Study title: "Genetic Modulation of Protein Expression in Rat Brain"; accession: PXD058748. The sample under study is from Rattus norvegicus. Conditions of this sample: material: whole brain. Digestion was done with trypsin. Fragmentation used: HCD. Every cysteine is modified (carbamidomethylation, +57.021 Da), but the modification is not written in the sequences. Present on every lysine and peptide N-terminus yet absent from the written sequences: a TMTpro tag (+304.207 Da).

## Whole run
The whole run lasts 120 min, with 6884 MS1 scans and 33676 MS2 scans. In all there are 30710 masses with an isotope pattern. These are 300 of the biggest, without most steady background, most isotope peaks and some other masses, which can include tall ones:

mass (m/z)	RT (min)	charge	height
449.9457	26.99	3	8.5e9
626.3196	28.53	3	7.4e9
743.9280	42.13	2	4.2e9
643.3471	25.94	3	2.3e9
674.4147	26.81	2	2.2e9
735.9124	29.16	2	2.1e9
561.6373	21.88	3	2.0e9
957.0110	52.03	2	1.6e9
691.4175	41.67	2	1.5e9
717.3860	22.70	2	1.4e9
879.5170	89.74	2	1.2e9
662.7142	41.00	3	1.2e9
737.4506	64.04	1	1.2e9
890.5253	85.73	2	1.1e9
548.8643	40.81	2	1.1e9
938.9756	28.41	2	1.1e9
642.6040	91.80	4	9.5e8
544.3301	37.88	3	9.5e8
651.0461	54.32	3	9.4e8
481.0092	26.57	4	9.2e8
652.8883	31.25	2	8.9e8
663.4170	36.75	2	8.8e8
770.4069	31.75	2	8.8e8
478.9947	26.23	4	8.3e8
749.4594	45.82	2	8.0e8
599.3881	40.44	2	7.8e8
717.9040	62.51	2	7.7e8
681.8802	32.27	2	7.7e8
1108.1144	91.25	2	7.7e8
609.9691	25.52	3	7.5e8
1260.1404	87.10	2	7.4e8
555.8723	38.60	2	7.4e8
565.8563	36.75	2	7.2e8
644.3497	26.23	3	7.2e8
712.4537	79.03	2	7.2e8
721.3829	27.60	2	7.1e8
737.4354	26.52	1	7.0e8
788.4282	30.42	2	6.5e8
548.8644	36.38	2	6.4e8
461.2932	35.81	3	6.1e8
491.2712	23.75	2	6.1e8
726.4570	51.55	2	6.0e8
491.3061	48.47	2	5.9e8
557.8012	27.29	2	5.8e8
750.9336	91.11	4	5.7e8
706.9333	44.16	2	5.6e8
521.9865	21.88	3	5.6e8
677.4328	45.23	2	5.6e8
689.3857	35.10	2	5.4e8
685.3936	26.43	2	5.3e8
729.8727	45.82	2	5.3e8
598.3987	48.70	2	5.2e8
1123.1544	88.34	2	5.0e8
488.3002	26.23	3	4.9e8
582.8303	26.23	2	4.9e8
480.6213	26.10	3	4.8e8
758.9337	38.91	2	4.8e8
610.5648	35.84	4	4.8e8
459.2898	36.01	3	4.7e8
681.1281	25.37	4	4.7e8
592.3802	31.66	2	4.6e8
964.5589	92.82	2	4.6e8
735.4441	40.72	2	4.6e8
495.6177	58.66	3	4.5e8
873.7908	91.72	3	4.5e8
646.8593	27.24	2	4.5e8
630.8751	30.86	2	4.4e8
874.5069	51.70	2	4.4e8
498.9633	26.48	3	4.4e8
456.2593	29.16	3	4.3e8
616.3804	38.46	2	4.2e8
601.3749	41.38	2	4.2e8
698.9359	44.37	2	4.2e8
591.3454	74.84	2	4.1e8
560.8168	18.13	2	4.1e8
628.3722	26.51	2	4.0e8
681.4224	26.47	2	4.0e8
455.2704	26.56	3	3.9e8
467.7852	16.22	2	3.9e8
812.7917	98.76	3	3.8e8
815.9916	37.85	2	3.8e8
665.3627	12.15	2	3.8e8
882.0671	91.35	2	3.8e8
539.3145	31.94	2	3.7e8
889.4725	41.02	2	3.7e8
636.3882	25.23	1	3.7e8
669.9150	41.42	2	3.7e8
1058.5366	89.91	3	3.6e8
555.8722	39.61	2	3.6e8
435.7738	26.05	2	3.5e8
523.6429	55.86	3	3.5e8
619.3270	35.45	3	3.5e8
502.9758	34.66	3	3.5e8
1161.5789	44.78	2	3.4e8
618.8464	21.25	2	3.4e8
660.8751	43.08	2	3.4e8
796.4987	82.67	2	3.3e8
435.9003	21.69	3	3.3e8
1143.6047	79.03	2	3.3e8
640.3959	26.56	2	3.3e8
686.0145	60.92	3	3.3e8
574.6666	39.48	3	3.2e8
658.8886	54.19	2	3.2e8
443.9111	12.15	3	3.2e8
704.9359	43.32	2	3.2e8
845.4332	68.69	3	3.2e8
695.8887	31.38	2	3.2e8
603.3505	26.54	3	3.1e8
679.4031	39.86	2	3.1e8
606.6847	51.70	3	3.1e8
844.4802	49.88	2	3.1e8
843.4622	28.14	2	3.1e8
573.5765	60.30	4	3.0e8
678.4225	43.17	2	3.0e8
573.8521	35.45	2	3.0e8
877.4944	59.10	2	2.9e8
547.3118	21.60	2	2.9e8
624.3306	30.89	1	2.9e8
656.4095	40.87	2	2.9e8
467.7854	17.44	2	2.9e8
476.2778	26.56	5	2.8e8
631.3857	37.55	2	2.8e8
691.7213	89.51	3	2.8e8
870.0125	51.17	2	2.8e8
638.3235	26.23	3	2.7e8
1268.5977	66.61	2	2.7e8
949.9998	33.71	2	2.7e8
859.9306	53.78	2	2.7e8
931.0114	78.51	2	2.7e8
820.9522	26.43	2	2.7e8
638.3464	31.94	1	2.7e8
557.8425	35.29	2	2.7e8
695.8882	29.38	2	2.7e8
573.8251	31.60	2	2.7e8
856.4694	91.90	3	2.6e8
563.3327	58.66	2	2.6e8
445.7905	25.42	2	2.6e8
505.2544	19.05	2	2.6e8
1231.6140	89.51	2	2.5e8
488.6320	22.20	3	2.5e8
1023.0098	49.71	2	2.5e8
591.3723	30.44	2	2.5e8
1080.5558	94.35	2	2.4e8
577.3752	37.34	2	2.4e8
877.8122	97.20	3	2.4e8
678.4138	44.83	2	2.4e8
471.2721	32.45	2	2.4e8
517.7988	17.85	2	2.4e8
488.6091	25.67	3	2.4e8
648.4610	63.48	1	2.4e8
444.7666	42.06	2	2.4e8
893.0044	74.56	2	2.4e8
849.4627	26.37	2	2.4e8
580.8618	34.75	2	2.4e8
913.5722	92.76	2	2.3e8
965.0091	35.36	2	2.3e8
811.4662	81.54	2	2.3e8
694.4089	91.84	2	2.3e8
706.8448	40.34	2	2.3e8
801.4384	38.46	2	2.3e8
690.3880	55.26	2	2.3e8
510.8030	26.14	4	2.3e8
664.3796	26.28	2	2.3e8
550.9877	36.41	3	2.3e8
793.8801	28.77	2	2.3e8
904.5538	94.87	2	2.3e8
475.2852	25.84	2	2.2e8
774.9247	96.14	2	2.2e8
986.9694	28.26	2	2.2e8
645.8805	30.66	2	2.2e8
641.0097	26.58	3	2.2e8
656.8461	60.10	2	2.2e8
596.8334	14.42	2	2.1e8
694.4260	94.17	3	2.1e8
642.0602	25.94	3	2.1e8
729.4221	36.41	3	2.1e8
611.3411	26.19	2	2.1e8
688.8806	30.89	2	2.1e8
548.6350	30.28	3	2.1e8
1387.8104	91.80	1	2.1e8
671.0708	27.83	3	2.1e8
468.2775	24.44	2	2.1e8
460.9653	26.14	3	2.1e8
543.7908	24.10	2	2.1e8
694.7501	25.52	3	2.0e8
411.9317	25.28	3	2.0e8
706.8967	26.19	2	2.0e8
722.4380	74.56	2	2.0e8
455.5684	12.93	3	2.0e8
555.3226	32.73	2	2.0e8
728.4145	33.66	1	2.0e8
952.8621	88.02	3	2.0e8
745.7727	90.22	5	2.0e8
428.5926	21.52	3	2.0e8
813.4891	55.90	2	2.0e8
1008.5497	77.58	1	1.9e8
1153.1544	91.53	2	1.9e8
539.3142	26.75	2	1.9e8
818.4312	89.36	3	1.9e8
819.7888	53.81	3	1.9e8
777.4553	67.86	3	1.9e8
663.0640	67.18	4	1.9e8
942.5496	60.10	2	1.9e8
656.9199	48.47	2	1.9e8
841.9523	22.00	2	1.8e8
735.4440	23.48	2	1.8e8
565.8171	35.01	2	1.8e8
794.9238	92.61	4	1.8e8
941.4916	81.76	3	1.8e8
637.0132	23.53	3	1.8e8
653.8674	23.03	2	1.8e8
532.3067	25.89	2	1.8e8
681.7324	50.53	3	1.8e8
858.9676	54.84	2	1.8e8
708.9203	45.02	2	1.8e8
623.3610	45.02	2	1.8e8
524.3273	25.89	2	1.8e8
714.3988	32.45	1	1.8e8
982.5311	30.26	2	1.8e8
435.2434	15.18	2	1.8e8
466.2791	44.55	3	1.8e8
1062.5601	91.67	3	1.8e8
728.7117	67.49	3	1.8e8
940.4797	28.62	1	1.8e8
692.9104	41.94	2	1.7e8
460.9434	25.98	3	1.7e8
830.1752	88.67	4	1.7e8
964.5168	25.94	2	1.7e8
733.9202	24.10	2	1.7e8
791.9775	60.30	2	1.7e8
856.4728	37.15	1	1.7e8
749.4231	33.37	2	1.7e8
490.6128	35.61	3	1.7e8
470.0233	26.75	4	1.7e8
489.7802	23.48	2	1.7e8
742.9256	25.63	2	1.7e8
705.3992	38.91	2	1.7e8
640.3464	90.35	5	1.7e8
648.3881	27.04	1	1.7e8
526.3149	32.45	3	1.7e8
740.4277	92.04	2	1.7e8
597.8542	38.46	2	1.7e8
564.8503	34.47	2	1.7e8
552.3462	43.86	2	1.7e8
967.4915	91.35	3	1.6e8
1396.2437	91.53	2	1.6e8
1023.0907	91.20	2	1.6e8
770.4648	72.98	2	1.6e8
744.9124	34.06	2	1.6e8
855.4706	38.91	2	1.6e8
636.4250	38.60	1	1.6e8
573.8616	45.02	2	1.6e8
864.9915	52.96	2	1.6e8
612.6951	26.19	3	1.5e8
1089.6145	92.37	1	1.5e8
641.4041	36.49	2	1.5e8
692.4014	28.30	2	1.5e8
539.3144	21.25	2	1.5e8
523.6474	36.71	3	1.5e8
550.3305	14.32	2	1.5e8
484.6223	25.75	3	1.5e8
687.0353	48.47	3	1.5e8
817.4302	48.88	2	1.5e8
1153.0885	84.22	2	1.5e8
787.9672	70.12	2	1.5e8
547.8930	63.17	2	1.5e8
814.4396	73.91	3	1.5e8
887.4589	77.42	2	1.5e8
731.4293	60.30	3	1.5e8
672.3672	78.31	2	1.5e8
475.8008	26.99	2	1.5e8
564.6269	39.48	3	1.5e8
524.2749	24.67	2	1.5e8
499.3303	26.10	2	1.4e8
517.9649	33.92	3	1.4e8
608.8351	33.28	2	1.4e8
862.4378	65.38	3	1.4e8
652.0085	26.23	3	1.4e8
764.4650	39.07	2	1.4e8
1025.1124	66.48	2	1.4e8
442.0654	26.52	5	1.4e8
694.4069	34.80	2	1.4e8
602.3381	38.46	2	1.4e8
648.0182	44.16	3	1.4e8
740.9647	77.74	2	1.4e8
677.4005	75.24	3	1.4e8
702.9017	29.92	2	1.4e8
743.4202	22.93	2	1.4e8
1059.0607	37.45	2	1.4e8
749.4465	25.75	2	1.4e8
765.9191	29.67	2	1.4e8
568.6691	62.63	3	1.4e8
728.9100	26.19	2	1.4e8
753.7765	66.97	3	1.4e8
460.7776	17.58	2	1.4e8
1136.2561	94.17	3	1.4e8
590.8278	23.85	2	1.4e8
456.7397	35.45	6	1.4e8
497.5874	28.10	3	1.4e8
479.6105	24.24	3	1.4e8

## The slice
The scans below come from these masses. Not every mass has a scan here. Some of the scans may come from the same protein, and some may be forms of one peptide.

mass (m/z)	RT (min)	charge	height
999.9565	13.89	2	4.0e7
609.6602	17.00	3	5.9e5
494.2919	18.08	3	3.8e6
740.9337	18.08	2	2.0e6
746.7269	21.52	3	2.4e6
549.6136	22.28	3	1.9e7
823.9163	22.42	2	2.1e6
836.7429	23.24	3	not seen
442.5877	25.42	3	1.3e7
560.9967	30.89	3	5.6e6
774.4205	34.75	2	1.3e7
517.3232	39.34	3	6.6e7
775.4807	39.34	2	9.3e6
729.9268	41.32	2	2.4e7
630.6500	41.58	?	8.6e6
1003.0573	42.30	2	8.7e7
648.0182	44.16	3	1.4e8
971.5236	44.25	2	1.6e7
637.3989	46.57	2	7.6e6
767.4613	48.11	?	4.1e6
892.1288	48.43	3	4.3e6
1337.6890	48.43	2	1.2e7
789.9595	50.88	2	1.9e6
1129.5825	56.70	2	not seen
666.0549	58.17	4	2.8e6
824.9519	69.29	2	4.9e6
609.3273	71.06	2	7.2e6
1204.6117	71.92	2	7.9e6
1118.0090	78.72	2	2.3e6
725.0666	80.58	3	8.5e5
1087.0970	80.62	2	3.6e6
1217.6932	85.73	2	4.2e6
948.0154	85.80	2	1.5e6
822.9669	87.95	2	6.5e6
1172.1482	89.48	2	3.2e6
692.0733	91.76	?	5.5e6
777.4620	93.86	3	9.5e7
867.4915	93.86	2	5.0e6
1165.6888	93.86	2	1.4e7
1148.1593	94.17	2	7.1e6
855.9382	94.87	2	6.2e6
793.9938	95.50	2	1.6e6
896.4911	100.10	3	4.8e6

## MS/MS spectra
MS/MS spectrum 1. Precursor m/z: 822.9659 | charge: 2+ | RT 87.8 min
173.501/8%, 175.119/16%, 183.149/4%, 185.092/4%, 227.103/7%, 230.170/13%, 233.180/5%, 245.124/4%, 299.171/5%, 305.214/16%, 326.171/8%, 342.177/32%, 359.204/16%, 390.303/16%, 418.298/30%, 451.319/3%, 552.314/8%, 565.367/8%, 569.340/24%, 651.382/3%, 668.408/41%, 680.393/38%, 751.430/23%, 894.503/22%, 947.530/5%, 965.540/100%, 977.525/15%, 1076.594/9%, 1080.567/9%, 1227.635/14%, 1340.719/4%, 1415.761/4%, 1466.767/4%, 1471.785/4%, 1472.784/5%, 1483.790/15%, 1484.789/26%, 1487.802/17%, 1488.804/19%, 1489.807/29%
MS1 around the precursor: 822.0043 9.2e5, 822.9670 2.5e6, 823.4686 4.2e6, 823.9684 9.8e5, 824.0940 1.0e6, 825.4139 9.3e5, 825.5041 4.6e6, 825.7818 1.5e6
Ranking:
- LFDAPEVPLPSR [confident]
From: Serine/threonine-protein kinase mTOR (Mtor, P42346)
Annotated peaks:
175.119,y1
185.092,internal PS
227.103,internal PE
245.124,y2-17
305.214,whole tag
326.171,internal PEV
342.177,y3-17
359.204,y3
390.303,a1
418.298,b1
552.314,y5-17
565.367,b2
569.340,y5
651.382,y6-17
668.408,y6
680.393,b3
751.430,b4
894.503,y8
947.530,y9-18
965.540,y9
977.525,b6
1076.594,b7
1080.567,y10
1227.635,y11

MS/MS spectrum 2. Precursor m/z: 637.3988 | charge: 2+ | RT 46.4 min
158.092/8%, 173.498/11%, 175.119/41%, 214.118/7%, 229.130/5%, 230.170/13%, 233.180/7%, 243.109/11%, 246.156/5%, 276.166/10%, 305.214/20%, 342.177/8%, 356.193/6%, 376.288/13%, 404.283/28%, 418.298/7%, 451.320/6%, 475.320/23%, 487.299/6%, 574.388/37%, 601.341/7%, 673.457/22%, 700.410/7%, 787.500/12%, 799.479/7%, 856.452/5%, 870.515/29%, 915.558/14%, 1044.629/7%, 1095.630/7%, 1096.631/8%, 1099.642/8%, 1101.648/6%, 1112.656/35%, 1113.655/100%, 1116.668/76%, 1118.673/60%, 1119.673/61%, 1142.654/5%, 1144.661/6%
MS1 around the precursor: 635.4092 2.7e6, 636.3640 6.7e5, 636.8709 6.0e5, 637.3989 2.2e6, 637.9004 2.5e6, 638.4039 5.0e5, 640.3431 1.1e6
Ranking:
- VAVVNQIAR [confident]
From: Spectrin beta chain (Sptbn1, A6JQC5)
Annotated peaks:
158.092,y1-17
175.119,y1
229.130,y2-17
246.156,y2
305.214,whole tag
342.177,internal VNQ
356.193,internal NQI
376.288,a1
404.283,b1
475.320,b2
487.299,y4
574.388,b3
601.341,y5
673.457,b4
700.410,y6
787.500,b5
799.479,y7
870.515,y8
915.558,b6

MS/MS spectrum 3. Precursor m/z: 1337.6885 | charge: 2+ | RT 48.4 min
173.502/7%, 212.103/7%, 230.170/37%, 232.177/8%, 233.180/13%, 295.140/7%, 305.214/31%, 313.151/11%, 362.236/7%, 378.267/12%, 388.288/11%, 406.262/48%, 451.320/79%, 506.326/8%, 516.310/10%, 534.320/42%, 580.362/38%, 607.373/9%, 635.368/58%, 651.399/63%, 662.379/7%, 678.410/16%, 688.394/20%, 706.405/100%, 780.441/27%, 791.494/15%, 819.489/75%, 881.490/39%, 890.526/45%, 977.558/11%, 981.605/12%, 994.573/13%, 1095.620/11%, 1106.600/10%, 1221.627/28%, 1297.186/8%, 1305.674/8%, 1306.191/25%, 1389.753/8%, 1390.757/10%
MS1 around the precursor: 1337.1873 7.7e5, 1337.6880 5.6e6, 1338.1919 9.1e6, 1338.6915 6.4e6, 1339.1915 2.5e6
Ranking:
- TQTAIASEDM(ox)PNTLTEAEK [confident]
From: Spectrin beta chain (Sptbn1, A6JQC5)
Annotated peaks:
212.103,internal PN
295.140,internal PNT-18
305.214,whole tag
313.151,internal PNT
378.267,a1
406.262,b1
451.320,y1
506.326,a2
516.310,b2-18
534.320,b2
580.362,y2
607.373,a3
635.368,b3
651.399,y3
678.410,a4
688.394,b4-18
706.405,b4
780.441,y4
791.494,a5
819.489,b5
881.490,y5
890.526,b6
977.558,b7
994.573,y6
1095.620,y7
1106.600,b8
1221.627,b9
1389.753,y10-64
1390.757,y10-64+i

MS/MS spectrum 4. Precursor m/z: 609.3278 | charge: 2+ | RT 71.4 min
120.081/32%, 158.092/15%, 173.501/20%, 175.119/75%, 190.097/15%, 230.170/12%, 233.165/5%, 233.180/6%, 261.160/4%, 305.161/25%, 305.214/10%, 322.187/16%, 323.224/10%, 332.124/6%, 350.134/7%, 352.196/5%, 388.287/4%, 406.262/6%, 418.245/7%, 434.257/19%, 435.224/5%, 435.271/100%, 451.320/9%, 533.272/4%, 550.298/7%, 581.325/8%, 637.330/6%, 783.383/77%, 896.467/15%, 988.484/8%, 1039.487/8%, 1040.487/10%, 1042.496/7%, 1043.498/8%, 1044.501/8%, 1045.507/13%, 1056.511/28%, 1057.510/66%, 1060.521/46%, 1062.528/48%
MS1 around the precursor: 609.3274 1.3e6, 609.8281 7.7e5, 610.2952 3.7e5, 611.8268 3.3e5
Ranking:
- EFSDIFR [probable]
From: Vesicle-fusing ATPase (Nsf, Q9QUL6)
Annotated peaks:
120.081,imm(F)
158.092,y1-17
175.119,y1
233.165,internal IF-28
261.160,internal IF
305.161,y2-17
305.214,whole tag
322.187,y2
332.124,internal FSD-18
350.134,internal FSD
406.262,a1
418.245,y3-17
434.257,b1
435.271,y3
533.272,y4-17
550.298,y4
581.325,b2
637.330,y5
783.383,b4
896.467,b5

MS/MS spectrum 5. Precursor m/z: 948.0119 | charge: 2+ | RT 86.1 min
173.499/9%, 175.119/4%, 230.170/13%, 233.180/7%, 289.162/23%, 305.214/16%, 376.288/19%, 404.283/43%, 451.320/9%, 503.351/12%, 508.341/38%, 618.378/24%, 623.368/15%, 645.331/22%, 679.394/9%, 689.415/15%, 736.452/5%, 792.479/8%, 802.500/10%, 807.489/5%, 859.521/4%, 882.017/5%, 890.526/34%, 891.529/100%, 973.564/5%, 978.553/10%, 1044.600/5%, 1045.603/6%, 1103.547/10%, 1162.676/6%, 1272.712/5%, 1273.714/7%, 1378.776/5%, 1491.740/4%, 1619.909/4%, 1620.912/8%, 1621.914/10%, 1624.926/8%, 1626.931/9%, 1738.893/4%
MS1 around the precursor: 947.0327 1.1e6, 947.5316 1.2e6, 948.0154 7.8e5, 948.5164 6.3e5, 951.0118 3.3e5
Ranking:
- VTSSIPVFDLQDGGR [probable]
From: Pogo transposable element derived with ZNF domain (Pogz, A0ABK0LDR4)
Annotated peaks:
175.119,y1
289.162,y3
305.214,whole tag
376.288,a1
404.283,b1
645.331,y6
679.394,b4
792.479,b5
1103.547,y10
1491.740,y14

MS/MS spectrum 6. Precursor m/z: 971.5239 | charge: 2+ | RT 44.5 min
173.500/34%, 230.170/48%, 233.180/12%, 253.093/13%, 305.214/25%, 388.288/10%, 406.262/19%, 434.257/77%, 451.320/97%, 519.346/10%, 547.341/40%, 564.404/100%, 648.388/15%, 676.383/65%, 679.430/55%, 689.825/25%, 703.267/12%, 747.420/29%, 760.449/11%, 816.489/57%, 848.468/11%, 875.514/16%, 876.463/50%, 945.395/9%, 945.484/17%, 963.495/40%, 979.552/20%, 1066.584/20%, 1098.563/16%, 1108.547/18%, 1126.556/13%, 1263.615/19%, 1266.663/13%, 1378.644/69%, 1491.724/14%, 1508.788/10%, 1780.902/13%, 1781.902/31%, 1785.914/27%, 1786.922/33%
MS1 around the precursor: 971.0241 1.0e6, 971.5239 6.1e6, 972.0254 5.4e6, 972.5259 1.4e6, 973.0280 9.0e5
Ranking:
- ELEAESYHDIK [confident]
From: Spectrin beta chain (Sptbn1, A6JQC5)
Annotated peaks:
253.093,internal HD
305.214,whole tag
406.262,a1
434.257,b1
451.320,y1
519.346,a2
547.341,b2
564.404,y2
648.388,a3
676.383,b3
679.430,y3
689.825,b9(2+)
747.420,b4
816.489,y4
848.468,a5
876.463,b5
945.484,b6-18
963.495,b6
979.552,y5
1066.584,y6
1098.563,a7
1108.547,b7-18
1126.556,b7
1263.615,b8
1266.663,y8
1378.644,b9
1491.724,b10
1508.788,y10

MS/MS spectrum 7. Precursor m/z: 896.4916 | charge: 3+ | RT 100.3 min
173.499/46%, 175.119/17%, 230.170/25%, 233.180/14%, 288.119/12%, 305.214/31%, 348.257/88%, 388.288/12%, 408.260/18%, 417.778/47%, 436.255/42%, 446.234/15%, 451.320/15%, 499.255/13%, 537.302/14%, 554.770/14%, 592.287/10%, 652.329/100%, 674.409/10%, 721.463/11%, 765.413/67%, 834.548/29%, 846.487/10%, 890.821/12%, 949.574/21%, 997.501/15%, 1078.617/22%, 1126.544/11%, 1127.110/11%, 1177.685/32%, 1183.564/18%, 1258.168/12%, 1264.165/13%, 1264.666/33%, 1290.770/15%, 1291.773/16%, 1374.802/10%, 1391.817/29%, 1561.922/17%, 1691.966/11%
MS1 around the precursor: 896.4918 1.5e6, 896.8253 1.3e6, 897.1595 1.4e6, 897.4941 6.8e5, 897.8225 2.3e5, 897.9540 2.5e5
Ranking:
- MTDIMTEGITIVEDINKR [confident]
From: Syntaxin-binding protein 1 (Stxbp1, P61765)
Annotated peaks:
175.119,y1
288.119,internal TEG
305.214,whole tag
408.260,a1
417.778,y4(2+)
436.255,b1
537.302,b2
652.329,b3
721.463,y3
765.413,b4
834.548,y4
890.821,parent-17(3+)
949.574,y5
997.501,b6
1078.617,y6
1126.544,b7
1177.685,y7
1183.564,b8
1290.770,y8
1291.773,y8+i
1374.802,y9-17
1391.817,y9
1561.922,y11

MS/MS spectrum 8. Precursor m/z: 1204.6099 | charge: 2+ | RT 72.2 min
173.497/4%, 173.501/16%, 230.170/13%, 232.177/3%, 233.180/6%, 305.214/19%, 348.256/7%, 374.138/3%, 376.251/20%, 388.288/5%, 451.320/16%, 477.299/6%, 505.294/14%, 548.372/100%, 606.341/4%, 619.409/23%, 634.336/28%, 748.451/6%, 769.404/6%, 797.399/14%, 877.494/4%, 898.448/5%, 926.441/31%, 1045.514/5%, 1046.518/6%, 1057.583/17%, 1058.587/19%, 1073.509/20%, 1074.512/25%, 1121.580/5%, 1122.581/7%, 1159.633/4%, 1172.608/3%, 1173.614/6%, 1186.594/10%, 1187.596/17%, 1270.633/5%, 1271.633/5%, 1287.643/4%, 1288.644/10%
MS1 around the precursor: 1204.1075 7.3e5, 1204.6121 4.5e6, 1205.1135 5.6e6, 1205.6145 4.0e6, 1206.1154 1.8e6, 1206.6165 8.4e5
Ranking:
- AEEYEFLTPM(ox)EEAPK [confident]
From: Rho GDP-dissociation inhibitor 1 (Arhgdia, Q5XI73)
Annotated peaks:
305.214,whole tag
348.256,a1
374.138,internal PM(ox)E
376.251,b1
451.320,y1
477.299,a2
505.294,b2
548.372,y2
606.341,a3
619.409,y3
634.336,b3
748.451,y4
769.404,a4
797.399,b4
877.494,y5
898.448,a5
926.441,b5
1045.514,a6
1046.518,a6+i
1057.583,y7-64
1058.587,y7-64+i
1073.509,b6
1074.512,b6+i
1121.580,y7
1122.581,y7+i
1172.608,parent-64(2+)
1186.594,b7
1287.643,b8

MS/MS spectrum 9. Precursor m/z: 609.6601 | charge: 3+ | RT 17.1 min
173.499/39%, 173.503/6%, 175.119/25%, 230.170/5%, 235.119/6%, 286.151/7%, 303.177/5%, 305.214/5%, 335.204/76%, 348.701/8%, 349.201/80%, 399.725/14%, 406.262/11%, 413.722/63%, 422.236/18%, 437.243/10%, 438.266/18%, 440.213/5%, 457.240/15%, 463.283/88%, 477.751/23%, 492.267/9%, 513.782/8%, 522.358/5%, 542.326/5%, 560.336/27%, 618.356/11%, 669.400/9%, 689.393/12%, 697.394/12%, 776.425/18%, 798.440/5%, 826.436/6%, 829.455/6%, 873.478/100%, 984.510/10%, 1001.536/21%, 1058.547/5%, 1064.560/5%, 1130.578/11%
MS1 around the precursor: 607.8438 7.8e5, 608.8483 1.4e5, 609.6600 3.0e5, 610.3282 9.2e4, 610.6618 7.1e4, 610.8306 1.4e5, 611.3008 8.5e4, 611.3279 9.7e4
Ranking:
- TGPHEQPSATTLQR [confident]
From: MTSS I-BAR domain containing 2 (Mtss2, D4A3S6)
Annotated peaks:
175.119,y1
235.119,internal PH
286.151,y2-17
303.177,y2
305.214,whole tag
349.201,b4(2+)
406.262,b1
413.722,b5(2+)
437.243,y8(2+)
463.283,b2
477.751,b6(2+)
492.267,y9-18(2+)
542.326,b3-18
560.336,b3
618.356,y5
669.400,a4
689.393,y6
697.394,b4
776.425,y7
798.440,a5
826.436,b5
873.478,y8
984.510,y9-17
1001.536,y9
1130.578,y10

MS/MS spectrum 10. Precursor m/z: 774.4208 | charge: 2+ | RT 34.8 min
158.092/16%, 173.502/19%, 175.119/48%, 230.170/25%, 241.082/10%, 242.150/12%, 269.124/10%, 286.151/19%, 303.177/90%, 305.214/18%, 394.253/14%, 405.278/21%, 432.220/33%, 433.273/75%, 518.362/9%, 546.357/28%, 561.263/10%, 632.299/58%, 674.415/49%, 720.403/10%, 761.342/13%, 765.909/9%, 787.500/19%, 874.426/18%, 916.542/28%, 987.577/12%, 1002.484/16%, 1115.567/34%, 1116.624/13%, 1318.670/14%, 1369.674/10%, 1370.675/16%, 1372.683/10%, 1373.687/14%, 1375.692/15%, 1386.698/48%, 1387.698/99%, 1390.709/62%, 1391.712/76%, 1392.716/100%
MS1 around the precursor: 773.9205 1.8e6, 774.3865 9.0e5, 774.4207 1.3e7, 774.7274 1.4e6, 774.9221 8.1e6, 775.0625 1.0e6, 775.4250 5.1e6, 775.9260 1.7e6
Ranking:
- QLQLEAEEQR [confident]
From: Leucine rich repeat containing 47 (Lrrc47, F1LT49)
Annotated peaks:
158.092,y1-17
175.119,y1
242.150,internal LQ
286.151,y2-17
303.177,y2
305.214,whole tag
405.278,a1
432.220,y3
433.273,b1
518.362,a2
546.357,b2
561.263,y4
632.299,y5
674.415,b3
761.342,y6
765.909,parent-17(2+)
787.500,b4
874.426,y7
916.542,b5
987.577,b6
1002.484,y8
1115.567,y9
1116.624,b7

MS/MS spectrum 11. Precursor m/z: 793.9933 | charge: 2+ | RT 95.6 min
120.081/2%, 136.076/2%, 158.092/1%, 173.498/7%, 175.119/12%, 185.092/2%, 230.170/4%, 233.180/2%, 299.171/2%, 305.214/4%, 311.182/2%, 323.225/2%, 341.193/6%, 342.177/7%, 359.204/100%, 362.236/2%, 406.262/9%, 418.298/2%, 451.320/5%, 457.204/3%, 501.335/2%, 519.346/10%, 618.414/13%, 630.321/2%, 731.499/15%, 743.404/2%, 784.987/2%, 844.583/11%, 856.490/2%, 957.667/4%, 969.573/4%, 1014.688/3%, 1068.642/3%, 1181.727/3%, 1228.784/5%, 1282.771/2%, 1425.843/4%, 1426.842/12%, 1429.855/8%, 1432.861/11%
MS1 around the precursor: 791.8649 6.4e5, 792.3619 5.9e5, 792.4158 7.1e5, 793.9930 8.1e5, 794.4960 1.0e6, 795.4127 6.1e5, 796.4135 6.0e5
Ranking:
- TLVLLLGVDPSR [confident]
From: Serine/threonine-protein kinase mTOR (Mtor, P42346)
Annotated peaks:
158.092,y1-17
175.119,y1
185.092,internal PS
305.214,whole tag
341.193,y3-18
342.177,y3-17
359.204,y3
406.262,b1
457.204,y4-17
501.335,b2-18
519.346,b2
618.414,b3
630.321,y6
731.499,b4
743.404,y7
784.987,parent-18(2+)
844.583,b5
856.490,y8
957.667,b6
969.573,y9
1014.688,b7
1068.642,y10
1181.727,y11
1228.784,b9

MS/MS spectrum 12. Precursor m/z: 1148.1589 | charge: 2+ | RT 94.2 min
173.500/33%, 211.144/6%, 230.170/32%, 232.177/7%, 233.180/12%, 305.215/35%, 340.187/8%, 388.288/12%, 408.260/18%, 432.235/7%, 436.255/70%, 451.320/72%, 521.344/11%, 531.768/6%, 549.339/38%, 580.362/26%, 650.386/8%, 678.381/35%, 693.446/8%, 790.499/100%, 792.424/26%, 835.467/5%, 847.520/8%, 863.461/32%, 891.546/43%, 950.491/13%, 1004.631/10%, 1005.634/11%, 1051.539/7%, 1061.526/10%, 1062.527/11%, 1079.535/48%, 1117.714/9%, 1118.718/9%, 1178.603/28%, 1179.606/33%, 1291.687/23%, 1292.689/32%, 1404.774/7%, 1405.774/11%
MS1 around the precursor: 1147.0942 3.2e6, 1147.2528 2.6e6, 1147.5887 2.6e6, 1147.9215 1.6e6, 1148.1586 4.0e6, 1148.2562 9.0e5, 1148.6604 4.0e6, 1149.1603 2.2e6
Ranking:
- MIENASEVLITPLEK [confident]
From: Rho GTPase-activating protein 26 (Arhgap26, A0A8I6APL5)
Annotated peaks:
211.144,internal PL
305.215,whole tag
340.187,internal PLE
408.260,a1
436.255,b1
451.320,y1
521.344,a2
549.339,b2
580.362,y2
650.386,a3
678.381,b3
693.446,y3
790.499,y4
792.424,b4
835.467,a5
863.461,b5
891.546,y5
950.491,b6
1004.631,y6
1005.634,y6+i
1051.539,a7
1061.526,b7-18
1062.527,b7-18+i
1079.535,b7
1117.714,y7
1118.718,y7+i
1178.603,b8
1179.606,b8+i
1291.687,b9
1292.689,b9+i
1404.774,b10
1405.774,b10+i

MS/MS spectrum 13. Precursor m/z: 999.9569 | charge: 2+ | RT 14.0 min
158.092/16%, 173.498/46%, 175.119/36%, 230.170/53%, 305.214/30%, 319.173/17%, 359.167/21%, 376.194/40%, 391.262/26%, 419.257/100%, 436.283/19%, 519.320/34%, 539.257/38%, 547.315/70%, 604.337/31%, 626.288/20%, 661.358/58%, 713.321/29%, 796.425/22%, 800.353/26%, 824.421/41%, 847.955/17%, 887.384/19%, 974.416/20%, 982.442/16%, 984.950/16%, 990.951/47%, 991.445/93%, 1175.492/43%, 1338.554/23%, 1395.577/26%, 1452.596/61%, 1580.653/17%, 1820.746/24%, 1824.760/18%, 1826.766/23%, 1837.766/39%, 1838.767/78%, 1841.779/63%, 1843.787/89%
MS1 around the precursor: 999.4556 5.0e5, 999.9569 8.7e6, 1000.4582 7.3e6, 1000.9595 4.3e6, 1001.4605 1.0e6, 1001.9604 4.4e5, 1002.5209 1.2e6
Ranking:
- NQGGYGGSSSSSSYGSGR [confident]
From: Heterogeneous nuclear ribonucleoprotein A1 (Hnrnpa1, P04256)
Annotated peaks:
158.092,y1-17
175.119,y1
305.214,whole tag
319.173,y3
359.167,y4-17
376.194,y4
391.262,a1
419.257,b1
519.320,a2
539.257,y5
547.315,b2
604.337,b3
626.288,y6
661.358,b4
713.321,y7
796.425,a5
800.353,y8
824.421,b5
887.384,y9
974.416,y10
990.951,parent-18(2+)
991.445,parent-17(2+)
1175.492,y13
1338.554,y14
1395.577,y15
1452.596,y16
1580.653,y17

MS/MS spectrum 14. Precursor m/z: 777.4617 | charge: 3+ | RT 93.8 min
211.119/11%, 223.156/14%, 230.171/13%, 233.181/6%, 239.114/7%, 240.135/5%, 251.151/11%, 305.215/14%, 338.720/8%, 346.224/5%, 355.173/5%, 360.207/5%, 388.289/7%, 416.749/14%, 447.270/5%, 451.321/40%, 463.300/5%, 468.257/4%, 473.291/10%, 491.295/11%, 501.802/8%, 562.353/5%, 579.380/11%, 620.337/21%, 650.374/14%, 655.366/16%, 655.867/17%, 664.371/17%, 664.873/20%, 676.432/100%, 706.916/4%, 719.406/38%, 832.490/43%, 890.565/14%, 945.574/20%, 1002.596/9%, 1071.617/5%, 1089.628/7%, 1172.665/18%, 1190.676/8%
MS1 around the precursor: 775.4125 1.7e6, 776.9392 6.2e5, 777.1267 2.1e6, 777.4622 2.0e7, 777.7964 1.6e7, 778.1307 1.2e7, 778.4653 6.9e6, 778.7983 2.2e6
Ranking:
- WEVLIGSTHILTPQK [confident]
From: Syntaxin-binding protein 1 (Stxbp1, P61765)
Annotated peaks:
211.119,internal TH-28
223.156,internal HI-28
239.114,internal TH
251.151,internal HI
305.215,whole tag
338.720,y3(2+)
451.321,y1
463.300,a1
491.295,b1
562.353,y2-17
579.380,y2
620.337,b2
655.366,b9-18(2+)
655.867,b9-18(2+)+i
664.371,b9(2+)
664.873,b9(2+)+i
676.432,y3
719.406,b3
832.490,b4
890.565,y5
945.574,b5
1002.596,b6
1071.617,b7-18
1089.628,b7
1172.665,b8-18
1190.676,b8

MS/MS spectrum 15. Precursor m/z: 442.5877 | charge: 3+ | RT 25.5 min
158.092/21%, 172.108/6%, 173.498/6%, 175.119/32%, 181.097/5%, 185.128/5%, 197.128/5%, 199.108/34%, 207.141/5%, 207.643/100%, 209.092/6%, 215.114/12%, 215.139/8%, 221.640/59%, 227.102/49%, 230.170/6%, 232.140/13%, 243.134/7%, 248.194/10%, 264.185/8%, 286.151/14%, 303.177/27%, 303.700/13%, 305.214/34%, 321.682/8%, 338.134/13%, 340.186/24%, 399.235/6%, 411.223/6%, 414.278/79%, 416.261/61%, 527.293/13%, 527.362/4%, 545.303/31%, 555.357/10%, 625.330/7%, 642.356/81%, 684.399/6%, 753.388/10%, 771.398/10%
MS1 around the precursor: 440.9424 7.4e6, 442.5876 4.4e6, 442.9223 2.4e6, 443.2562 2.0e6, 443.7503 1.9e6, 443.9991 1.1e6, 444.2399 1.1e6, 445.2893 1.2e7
Ranking:
- HIEPELAGR [confident]
From: CCZ1 homolog, vacuolar protein trafficking and biogenesis associated (Ccz1, A0A0G2JUB1)
Annotated peaks:
158.092,y1-17
175.119,y1
185.128,internal LA
199.108,internal EP-28
209.092,internal EP-18
215.114,y2-17
215.139,internal IE-28
221.640,b1(2+)
227.102,internal EP
232.140,y2
243.134,internal IE
286.151,y3-17
303.177,y3
305.214,whole tag
321.682,y6(2+)
340.186,internal IEP
399.235,y4-17
411.223,internal PELA
414.278,a1
416.261,y4
527.293,y5-18
527.362,a2
545.303,y5
555.357,b2
625.330,y6-17
642.356,y6
684.399,b3
753.388,y7-18
771.398,y7

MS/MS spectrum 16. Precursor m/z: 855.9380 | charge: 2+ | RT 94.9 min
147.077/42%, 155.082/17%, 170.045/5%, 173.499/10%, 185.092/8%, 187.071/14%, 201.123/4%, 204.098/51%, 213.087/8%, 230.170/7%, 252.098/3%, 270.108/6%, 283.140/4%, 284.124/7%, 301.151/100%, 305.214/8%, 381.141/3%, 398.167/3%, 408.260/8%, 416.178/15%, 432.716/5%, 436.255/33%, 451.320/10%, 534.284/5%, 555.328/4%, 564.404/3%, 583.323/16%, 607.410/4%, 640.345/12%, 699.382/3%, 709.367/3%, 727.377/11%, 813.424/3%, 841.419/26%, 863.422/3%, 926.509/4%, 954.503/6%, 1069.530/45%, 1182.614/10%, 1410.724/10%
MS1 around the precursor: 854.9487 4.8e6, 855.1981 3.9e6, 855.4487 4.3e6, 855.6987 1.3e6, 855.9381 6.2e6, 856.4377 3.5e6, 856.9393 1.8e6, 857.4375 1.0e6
Ranking:
- MFGSNLDLLDPGQ [confident]
From: cAMP-dependent protein kinase type II-alpha regulatory subunit (Prkar2a, P12368)
Annotated peaks:
147.077,y1
155.082,internal PG
185.092,internal DP-28
187.071,y2-17
204.098,y2
213.087,internal DP
270.108,internal DPG
283.140,y3-18
284.124,y3-17
301.151,y3
305.214,whole tag
398.167,y4-18
408.260,a1
416.178,y4
436.255,b1
555.328,a2
583.323,b2
640.345,b3
699.382,a4
709.367,b4-18
727.377,b4
813.424,a5
841.419,b5
926.509,a6
954.503,b6
1069.530,b7
1182.614,b8
1410.724,b10

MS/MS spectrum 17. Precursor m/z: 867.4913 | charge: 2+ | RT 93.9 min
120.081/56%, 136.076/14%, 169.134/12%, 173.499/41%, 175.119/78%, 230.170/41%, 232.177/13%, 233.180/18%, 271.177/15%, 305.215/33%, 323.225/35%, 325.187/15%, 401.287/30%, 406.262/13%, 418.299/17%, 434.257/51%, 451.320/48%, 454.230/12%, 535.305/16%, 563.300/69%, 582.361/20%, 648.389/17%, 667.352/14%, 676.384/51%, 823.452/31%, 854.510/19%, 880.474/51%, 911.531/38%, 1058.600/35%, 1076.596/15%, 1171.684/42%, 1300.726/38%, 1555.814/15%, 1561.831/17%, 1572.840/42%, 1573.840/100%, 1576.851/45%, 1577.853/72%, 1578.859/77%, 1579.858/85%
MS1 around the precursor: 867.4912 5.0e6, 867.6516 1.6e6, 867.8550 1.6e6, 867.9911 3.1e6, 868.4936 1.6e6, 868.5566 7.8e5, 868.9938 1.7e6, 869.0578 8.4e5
Ranking:
- EEIFGPVQEILR [confident]
From: Retinal dehydrogenase 2 (Aldh1a2, Q63639)
Annotated peaks:
120.081,imm(F)
175.119,y1
271.177,y2-17
305.215,whole tag
325.187,internal PVQ
401.287,y3
406.262,a1
434.257,b1
454.230,internal PVQE
535.305,a2
563.300,b2
648.389,a3
676.384,b3
823.452,b4
854.510,y7
880.474,b5
911.531,y8
1058.600,y9
1076.596,b7
1171.684,y10
1300.726,y11

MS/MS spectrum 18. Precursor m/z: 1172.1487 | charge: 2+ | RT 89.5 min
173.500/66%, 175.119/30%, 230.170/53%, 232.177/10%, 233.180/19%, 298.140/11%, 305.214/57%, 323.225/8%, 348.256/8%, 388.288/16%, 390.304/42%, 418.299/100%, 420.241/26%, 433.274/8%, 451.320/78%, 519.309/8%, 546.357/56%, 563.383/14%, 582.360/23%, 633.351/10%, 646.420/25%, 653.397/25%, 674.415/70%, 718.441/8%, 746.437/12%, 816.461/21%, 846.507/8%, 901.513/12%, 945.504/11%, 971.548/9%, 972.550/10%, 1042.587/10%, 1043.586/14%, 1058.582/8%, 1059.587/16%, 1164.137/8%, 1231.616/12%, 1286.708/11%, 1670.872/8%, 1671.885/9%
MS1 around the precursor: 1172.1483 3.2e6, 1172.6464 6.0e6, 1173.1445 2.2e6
Ranking:
- LQQPEAASGVLEYAMK [confident]
From: Serine/threonine-protein kinase mTOR (Mtor, P42346)
Annotated peaks:
298.140,internal PEA
305.214,whole tag
390.304,a1
418.299,b1
451.320,y1
546.357,b2
582.360,y2
646.420,a3
653.397,y3
674.415,b3
816.461,y4
945.504,y5
971.548,b6
972.550,b6+i
1042.587,b7
1043.586,b7+i
1058.582,y6

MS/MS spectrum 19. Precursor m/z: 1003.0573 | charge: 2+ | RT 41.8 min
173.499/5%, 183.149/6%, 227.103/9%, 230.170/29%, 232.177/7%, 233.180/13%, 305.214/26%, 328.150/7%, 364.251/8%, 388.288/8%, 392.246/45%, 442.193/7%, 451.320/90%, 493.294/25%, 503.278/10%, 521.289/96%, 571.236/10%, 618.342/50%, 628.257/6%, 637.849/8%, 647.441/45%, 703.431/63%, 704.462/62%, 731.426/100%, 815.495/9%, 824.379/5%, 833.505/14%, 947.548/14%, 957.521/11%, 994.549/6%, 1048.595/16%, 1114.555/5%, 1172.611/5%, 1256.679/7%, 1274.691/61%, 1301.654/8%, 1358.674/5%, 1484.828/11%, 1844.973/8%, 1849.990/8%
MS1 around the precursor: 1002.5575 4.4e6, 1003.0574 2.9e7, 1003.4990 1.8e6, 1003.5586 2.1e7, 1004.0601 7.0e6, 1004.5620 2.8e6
Ranking:
- SEPIPETNEGPVK [confident]
From: Protein disulfide-isomerase A3 (Pdia3, P11598)
Annotated peaks:
227.103,internal EP
305.214,whole tag
328.150,internal PET
364.251,a1
392.246,b1
442.193,internal PETN
451.320,y1
493.294,a2
503.278,b2-18
521.289,b2
571.236,internal PETNE
618.342,b3
628.257,internal PETNEG
637.849,y9(2+)
647.441,y3
703.431,a4
704.462,y4
731.426,b4
815.495,y5-18
833.505,y5
947.548,y6
957.521,b6
994.549,parent-17(2+)
1048.595,y7
1172.611,b8
1256.679,y9-18
1274.691,y9
1301.654,b9
1358.674,b10
1484.828,y11

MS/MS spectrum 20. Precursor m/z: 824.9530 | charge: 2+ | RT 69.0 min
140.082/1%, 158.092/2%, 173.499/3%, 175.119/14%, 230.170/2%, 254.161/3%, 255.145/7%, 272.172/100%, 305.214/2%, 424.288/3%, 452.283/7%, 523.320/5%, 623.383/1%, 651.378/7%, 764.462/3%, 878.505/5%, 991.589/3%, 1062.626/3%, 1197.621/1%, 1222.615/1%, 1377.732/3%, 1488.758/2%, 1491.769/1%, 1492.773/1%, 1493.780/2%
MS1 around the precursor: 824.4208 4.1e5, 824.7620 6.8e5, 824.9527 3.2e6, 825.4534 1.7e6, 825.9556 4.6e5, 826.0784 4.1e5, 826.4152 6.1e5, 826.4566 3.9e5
Ranking:
- FAQLNLAAEDPR [confident]
From: Contactin-2 (Cntn2, P22063)
Annotated peaks:
158.092,y1-17
175.119,y1
254.161,y2-18
255.145,y2-17
272.172,y2
305.214,whole tag
424.288,a1
452.283,b1
523.320,b2
623.383,a3
651.378,b3
764.462,b4
878.505,b5
991.589,b6
1062.626,b7
1197.621,y11
1377.732,b10

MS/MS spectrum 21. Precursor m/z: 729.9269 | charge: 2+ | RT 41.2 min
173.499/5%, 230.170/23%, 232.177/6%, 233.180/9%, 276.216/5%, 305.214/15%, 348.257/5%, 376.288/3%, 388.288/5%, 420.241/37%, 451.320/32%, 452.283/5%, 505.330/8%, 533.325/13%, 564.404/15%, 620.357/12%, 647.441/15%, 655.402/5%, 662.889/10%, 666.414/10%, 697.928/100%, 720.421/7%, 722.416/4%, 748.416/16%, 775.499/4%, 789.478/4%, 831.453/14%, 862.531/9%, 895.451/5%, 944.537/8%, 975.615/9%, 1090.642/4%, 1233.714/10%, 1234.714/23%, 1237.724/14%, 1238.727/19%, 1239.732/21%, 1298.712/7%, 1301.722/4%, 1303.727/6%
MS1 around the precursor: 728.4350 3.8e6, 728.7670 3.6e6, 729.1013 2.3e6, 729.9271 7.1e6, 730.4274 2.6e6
Ranking:
- DLSQM(ox)LK [probable]
- DLSQM(ox)IK [unlikely]
From: Syntaxin-binding protein 1 (Stxbp1, P61765) (or a close relative)
Annotated peaks for the first candidate:
305.214,whole tag
420.241,b1
451.320,y1
505.330,a2
533.325,b2
564.404,y2
620.357,b3
647.441,y3-64
697.928,parent-64(2+)
720.421,a4
748.416,b4
775.499,y4-64
831.453,b5-64
862.531,y5-64
895.451,b5
944.537,b6-64
975.615,y6-64

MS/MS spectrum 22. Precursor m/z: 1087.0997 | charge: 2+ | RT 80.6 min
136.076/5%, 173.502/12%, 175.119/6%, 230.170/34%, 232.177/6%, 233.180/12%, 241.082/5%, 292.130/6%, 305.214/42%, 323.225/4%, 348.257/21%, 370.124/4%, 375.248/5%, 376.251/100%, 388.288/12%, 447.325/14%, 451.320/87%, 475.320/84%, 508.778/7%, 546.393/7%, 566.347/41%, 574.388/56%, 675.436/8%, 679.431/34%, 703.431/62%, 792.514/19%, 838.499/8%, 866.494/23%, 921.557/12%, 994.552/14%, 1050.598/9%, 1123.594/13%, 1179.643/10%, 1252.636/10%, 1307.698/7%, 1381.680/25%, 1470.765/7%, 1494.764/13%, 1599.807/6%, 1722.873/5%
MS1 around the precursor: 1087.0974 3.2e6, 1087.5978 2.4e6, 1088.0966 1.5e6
Ranking:
- AVVEYQEEELLDK [confident]
From: CCZ1 homolog, vacuolar protein trafficking and biogenesis associated (Ccz1, A0A0G2JUB1)
Annotated peaks:
136.076,imm(Y)
292.130,internal YQ
305.214,whole tag
348.257,a1
376.251,b1
447.325,a2
451.320,y1
475.320,b2
546.393,a3
566.347,y2
574.388,b3
675.436,a4
679.431,y3
703.431,b4
792.514,y4
838.499,a5
866.494,b5
921.557,y5
994.552,b6
1050.598,y6
1123.594,b7
1179.643,y7
1252.636,b8
1307.698,y8
1381.680,b9
1470.765,y9
1494.764,b10
1599.807,y10
1722.873,b12

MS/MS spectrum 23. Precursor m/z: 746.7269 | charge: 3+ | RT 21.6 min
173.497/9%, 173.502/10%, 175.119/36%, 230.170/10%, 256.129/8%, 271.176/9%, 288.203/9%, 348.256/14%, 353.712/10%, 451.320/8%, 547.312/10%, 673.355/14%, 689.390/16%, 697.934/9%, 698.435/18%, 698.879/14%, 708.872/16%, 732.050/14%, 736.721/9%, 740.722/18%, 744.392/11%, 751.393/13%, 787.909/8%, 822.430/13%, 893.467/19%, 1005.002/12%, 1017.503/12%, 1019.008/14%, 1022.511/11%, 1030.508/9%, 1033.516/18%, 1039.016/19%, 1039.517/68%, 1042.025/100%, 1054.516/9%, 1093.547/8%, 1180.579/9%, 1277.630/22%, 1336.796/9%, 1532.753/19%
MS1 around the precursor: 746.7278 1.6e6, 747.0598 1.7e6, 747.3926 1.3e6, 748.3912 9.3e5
Ranking:
- GTSRPGTPSAEAASTSSTLR [confident]
From: General transcription factor IIF subunit 1 (Gtf2f1, Q6AY96)
Annotated peaks:
175.119,y1
256.129,internal PGT
271.176,y2-17
288.203,y2
353.712,b4(2+)
673.355,b11(2+)
689.390,b4-17
708.872,b12(2+)
740.722,parent-18(3+)
744.392,b13(2+)
751.393,y7
787.909,b14(2+)
822.430,y8
893.467,y9
1022.511,y10
1093.547,y11
1180.579,y12
1277.630,y13
1532.753,y16

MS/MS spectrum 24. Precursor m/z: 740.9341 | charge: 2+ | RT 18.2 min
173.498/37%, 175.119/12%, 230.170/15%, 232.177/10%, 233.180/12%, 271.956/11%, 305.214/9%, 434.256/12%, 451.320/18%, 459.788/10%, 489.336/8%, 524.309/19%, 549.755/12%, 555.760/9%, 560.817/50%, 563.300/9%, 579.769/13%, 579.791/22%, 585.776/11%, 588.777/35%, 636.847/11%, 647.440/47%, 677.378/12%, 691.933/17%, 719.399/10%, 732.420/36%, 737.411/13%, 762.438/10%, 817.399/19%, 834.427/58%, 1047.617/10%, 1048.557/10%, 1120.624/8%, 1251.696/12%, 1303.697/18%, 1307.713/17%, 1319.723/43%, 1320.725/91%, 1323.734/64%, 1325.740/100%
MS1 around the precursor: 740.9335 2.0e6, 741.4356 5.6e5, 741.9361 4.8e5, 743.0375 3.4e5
Ranking:
- EERDPVK [probable]
From: Contactin-2 (Cntn2, P22063)
Annotated peaks:
305.214,whole tag
434.256,b1
451.320,y1
459.788,y5(2+)
524.309,y6(2+)
563.300,b2
647.440,y3
719.399,b3
732.420,parent-17(2+)
817.399,b4-17
834.427,b4
1047.617,y6

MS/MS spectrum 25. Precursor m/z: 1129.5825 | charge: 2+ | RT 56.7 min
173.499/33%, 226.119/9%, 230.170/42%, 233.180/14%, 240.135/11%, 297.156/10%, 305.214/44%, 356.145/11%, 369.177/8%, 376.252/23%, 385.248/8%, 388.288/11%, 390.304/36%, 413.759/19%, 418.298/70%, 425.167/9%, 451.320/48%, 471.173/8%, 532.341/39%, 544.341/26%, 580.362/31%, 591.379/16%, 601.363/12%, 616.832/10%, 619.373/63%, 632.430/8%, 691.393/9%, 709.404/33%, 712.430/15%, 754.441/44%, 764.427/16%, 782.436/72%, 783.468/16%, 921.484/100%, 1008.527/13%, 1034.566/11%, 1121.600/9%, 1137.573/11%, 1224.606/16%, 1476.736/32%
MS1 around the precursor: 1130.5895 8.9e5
Ranking:
- INSYPEESLPDEEK [confident]
From: Mitogen-activated protein kinase kinase kinase kinase (Map4k5, A0A8I6AJ75)
Annotated peaks:
305.214,whole tag
356.145,internal PEE
390.304,a1
418.298,b1
451.320,y1
471.173,internal PDEE
532.341,b2
580.362,y2
591.379,a3
601.363,b3-18
619.373,b3
691.393,y3-18
709.404,y3
754.441,a4
764.427,b4-18
782.436,b4
921.484,y5
1008.527,b6
1034.566,y6
1121.600,y7
1137.573,b7
1224.606,b8
1476.736,y10

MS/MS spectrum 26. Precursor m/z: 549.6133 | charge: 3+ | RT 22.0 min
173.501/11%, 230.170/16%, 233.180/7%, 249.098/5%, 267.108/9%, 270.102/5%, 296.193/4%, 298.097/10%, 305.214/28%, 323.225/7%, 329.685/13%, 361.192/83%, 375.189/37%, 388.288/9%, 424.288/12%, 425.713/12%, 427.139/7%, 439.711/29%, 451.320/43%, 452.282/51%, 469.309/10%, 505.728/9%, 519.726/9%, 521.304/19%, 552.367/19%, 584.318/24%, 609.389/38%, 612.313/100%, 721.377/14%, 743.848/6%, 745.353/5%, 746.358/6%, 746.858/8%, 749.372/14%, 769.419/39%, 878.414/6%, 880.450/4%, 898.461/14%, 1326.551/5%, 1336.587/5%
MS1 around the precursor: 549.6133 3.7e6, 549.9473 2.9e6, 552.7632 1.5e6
Ranking:
- FCHECGTK [confident]
From: Zinc finger C2HC domain-containing protein 1A (Zc2hc1a, A0A8I6AU51)
Annotated peaks:
249.098,internal HE-18
267.108,internal HE
270.102,internal CH-28
296.193,y3-18(2+)
298.097,internal CH
305.214,whole tag
375.189,b3(2+)
424.288,a1
427.139,internal CHE
439.711,b4(2+)
451.320,y1
452.282,b1
519.726,b5(2+)
552.367,y2
584.318,a2
609.389,y3
612.313,b2
721.377,a3
749.372,b3
769.419,y4
878.414,b4
880.450,y5-18
898.461,y5

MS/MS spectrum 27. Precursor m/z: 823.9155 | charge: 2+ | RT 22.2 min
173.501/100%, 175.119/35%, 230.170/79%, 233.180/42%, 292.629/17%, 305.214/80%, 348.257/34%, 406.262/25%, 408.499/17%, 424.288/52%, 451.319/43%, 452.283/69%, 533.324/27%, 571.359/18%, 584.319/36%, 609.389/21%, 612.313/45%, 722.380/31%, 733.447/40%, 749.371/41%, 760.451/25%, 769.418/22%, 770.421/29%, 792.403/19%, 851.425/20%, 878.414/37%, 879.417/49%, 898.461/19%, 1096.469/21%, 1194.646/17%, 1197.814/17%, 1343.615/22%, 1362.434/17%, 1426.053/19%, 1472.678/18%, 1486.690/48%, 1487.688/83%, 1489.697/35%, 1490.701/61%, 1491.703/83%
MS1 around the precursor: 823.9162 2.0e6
Same neutral mass as scan 26, at another charge and at about the same time. Recurring here: scan 26's b1, b2, b3, b4, y1, y3, y4 and y5.
Ranking:
- FCHECGTK [confident]
From: Zinc finger C2HC domain-containing protein 1A (Zc2hc1a, A0A8I6AU51)
Annotated peaks:
305.214,whole tag
424.288,a1
451.319,y1
452.283,b1
584.319,a2
609.389,y3
612.313,b2
749.371,b3
769.418,y4
878.414,b4
898.461,y5

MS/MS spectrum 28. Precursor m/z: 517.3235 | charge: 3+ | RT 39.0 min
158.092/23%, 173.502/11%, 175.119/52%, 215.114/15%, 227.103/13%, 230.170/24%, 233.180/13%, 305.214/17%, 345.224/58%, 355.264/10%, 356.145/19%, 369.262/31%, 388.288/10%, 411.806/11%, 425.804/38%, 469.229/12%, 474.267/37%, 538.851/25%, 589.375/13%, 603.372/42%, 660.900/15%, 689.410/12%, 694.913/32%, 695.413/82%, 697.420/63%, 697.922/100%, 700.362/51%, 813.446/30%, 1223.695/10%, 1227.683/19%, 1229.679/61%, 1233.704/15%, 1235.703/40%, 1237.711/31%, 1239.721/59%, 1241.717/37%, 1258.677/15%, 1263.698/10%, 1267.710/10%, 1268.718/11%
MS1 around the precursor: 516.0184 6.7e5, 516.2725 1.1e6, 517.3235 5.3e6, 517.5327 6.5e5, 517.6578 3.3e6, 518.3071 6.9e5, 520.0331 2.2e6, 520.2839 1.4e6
Ranking:
- KLPEELGR [confident]
From: Spectrin beta chain (Sptbn1, A6JQC5)
Annotated peaks:
158.092,y1-17
175.119,y1
215.114,y2-17
305.214,whole tag
345.224,y3
356.145,internal PEE
369.262,b1(2+)
425.804,b2(2+)
469.229,internal LPEE
474.267,y4
538.851,b4(2+)
603.372,b5(2+)
700.362,y6
813.446,y7

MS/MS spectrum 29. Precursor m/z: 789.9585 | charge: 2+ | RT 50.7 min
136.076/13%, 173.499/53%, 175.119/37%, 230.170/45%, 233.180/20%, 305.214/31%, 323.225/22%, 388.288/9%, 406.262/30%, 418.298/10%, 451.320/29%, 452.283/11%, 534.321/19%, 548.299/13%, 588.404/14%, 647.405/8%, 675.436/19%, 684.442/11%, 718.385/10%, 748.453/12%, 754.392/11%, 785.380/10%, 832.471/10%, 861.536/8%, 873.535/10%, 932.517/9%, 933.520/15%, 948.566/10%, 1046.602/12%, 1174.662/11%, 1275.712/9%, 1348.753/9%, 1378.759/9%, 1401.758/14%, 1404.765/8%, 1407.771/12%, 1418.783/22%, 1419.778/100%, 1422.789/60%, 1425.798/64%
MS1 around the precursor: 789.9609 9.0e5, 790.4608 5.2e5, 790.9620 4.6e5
Ranking:
- TQLTISIQNTR [confident]
From: Rho GTPase-activating protein 26 (Arhgap26, A0A8I6APL5)
Annotated peaks:
175.119,y1
305.214,whole tag
406.262,b1
534.321,b2
647.405,b3
718.385,y6
748.453,b4
861.536,b5
932.517,y8
948.566,b6

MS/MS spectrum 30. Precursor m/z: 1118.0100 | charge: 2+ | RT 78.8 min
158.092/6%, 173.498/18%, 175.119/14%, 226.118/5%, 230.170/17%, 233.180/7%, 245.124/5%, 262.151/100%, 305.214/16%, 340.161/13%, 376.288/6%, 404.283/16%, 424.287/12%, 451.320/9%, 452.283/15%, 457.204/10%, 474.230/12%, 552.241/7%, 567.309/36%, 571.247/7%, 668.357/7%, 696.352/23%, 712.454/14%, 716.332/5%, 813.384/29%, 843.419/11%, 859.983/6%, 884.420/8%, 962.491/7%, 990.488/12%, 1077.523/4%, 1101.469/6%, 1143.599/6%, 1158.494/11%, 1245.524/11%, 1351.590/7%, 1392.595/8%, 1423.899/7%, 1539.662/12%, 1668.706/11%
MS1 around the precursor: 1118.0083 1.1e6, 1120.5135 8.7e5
Ranking:
- FDEFFSGGCAPGANPDSR [confident]
From: Inhibitor of carbonic anhydrase (Inhca, A0ABK0LXQ3)
Annotated peaks:
158.092,y1-17
175.119,y1
226.118,internal APG
245.124,y2-17
262.151,y2
305.214,whole tag
340.161,internal PGAN
424.287,a1
452.283,b1
457.204,y4-17
474.230,y4
552.241,internal PGANPD
567.309,b2
571.247,y5-17
668.357,a3
696.352,b3
716.332,y7
813.384,y8
843.419,b4
884.420,y9
962.491,a5
990.488,b5
1077.523,b6
1101.469,y11
1158.494,y12
1245.524,y13
1351.590,b9
1392.595,y14
1539.662,y15
1668.706,y16

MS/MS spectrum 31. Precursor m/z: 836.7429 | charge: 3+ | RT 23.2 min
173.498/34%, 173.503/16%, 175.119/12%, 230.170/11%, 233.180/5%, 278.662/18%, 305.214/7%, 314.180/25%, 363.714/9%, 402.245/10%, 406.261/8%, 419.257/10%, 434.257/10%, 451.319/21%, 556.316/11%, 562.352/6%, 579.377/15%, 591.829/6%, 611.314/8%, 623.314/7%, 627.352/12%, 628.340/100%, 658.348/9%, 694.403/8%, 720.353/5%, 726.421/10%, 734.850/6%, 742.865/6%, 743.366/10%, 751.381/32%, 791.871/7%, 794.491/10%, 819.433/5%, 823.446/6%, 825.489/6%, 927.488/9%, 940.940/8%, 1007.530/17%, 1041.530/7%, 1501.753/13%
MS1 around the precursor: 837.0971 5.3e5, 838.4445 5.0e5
Ranking:
- NHAVVCQGCHNAIDPEVQR [confident]
From: Testin (Tes, Q2LAP6)
Annotated peaks:
175.119,y1
278.662,b2(2+)
305.214,whole tag
314.180,b3(2+)
363.714,b4(2+)
402.245,y3
419.257,b1
556.316,b2
611.314,y5-17
627.352,b3
628.340,y5
726.421,b4
743.366,y6
825.489,b5
927.488,y8
940.940,b14(2+)
1041.530,y9

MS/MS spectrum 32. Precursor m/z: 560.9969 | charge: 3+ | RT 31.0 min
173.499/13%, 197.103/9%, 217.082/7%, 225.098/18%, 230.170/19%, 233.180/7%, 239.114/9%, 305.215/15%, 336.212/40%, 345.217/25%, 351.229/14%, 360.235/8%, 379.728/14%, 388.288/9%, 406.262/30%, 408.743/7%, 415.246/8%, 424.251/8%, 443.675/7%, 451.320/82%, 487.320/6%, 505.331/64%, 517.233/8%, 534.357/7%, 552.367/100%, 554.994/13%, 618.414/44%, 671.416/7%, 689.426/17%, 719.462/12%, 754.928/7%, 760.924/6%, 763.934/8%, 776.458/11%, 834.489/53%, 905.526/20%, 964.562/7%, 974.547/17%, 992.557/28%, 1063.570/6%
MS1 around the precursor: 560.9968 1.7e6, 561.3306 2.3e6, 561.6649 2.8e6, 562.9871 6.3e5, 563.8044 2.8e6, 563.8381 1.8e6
Ranking:
- TVLTDASHTK [confident]
From: Adhesion G protein-coupled receptor B3 (Adgrb3, D4A831)
Annotated peaks:
197.103,internal SH-28
217.082,internal TD
225.098,internal SH
239.114,internal HT
305.215,whole tag
336.212,y3-18(2+)
345.217,y3(2+)
379.728,y4-18(2+)
406.262,b1
415.246,y5-18(2+)
424.251,y5(2+)
451.320,y1
487.320,b2-18
505.331,b2
534.357,y2-18
552.367,y2
554.994,parent-18(3+)
618.414,b3
671.416,y3-18
689.426,y3
719.462,b4
776.458,y4
834.489,b5
905.526,b6
964.562,a7
974.547,b7-18
992.557,b7
1063.570,y7

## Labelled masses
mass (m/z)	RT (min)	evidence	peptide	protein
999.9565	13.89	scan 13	NQGGYGGSSSSSSYGSGR	Hnrnpa1
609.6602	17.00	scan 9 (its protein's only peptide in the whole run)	TGPHEQPSATTLQR	Mtss2 (rests on one peptide)
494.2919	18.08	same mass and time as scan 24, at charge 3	EERDPVK	Cntn2
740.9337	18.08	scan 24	EERDPVK	Cntn2
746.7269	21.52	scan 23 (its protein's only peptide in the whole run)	GTSRPGTPSAEAASTSSTLR	Gtf2f1 (rests on one peptide)
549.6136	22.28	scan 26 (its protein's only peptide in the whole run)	FCHECGTK	Zc2hc1a (rests on one peptide)
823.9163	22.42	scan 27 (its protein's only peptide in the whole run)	FCHECGTK	Zc2hc1a (rests on one peptide)
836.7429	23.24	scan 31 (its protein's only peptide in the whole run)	NHAVVCQGCHNAIDPEVQR	Tes (rests on one peptide)
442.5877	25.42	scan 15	HIEPELAGR	Ccz1
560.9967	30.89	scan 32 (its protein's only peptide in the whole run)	TVLTDASHTK	Adgrb3 (rests on one peptide)
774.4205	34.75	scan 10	QLQLEAEEQR	Lrrc47
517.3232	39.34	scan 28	KLPEELGR	Sptbn1
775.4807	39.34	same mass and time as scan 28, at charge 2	KLPEELGR	Sptbn1
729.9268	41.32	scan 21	DLSQM(ox)LK	Stxbp1 (or a close relative)
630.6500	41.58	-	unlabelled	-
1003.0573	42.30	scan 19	SEPIPETNEGPVK	Pdia3
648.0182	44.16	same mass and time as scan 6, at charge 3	ELEAESYHDIK	Sptbn1
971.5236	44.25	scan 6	ELEAESYHDIK	Sptbn1
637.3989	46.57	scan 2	VAVVNQIAR	Sptbn1
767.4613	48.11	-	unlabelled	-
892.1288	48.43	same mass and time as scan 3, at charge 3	TQTAIASEDM(ox)PNTLTEAEK	Sptbn1
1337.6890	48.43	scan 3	TQTAIASEDM(ox)PNTLTEAEK	Sptbn1
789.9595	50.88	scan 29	TQLTISIQNTR	Arhgap26
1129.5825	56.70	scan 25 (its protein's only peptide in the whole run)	INSYPEESLPDEEK	Map4k5 (rests on one peptide)
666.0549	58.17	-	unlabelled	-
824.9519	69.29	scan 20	FAQLNLAAEDPR	Cntn2
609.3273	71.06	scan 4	EFSDIFR	Nsf
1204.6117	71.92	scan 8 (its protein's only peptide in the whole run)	AEEYEFLTPM(ox)EEAPK	Arhgdia (rests on one peptide)
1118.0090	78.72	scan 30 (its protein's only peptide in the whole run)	FDEFFSGGCAPGANPDSR	Inhca (rests on one peptide)
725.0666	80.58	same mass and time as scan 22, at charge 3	AVVEYQEEELLDK	Ccz1
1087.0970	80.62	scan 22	AVVEYQEEELLDK	Ccz1
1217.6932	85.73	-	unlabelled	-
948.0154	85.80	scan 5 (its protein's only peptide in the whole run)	VTSSIPVFDLQDGGR	Pogz (rests on one peptide)
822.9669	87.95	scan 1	LFDAPEVPLPSR	Mtor
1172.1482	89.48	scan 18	LQQPEAASGVLEYAMK	Mtor
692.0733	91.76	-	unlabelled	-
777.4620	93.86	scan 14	WEVLIGSTHILTPQK	Stxbp1
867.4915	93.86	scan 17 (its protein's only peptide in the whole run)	EEIFGPVQEILR	Aldh1a2 (rests on one peptide)
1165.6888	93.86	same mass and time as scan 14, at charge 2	WEVLIGSTHILTPQK	Stxbp1
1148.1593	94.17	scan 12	MIENASEVLITPLEK	Arhgap26
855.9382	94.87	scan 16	MFGSNLDLLDPGQ	Prkar2a
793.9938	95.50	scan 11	TLVLLLGVDPSR	Mtor
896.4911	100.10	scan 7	MTDIMTEGITIVEDINKR	Stxbp1

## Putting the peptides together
- Scans 1, 11 and 18: 3 peptides of Serine/threonine-protein kinase mTOR (Mtor, P42346). These scans cover residues 1121-1132, 1423-1438 and 1672-1683 of its 2549 residues.
- Scans 2, 3, 6 and 28: 4 peptides of Spectrin beta chain (Sptbn1, A6JQC5). These scans cover residues 487-497, 905-913, 1081-1099 and 1827-1834 of its 2363 residues.
- Scans 7, 14 and 21: 3 peptides of Syntaxin-binding protein 1 (Stxbp1, P61765). These scans cover residues 47-64, 326-332 and 563-577 of its 594 residues. 1 of the peptides could also come from a close relative.
- Scans 12 and 29: 2 peptides of Rho GTPase-activating protein 26 (Arhgap26, A0A8I6APL5). These scans cover residues 104-118 and 226-236 of its 814 residues.
- Scans 15 and 22: 2 peptides of CCZ1 homolog, vacuolar protein trafficking and biogenesis associated (Ccz1, A0A0G2JUB1). These scans cover residues 118-130 and 254-262 of its 534 residues.
- Scans 20 and 24: 2 peptides of Contactin-2 (Cntn2, P22063). These scans cover residues 140-146 and 226-237 of its 1040 residues.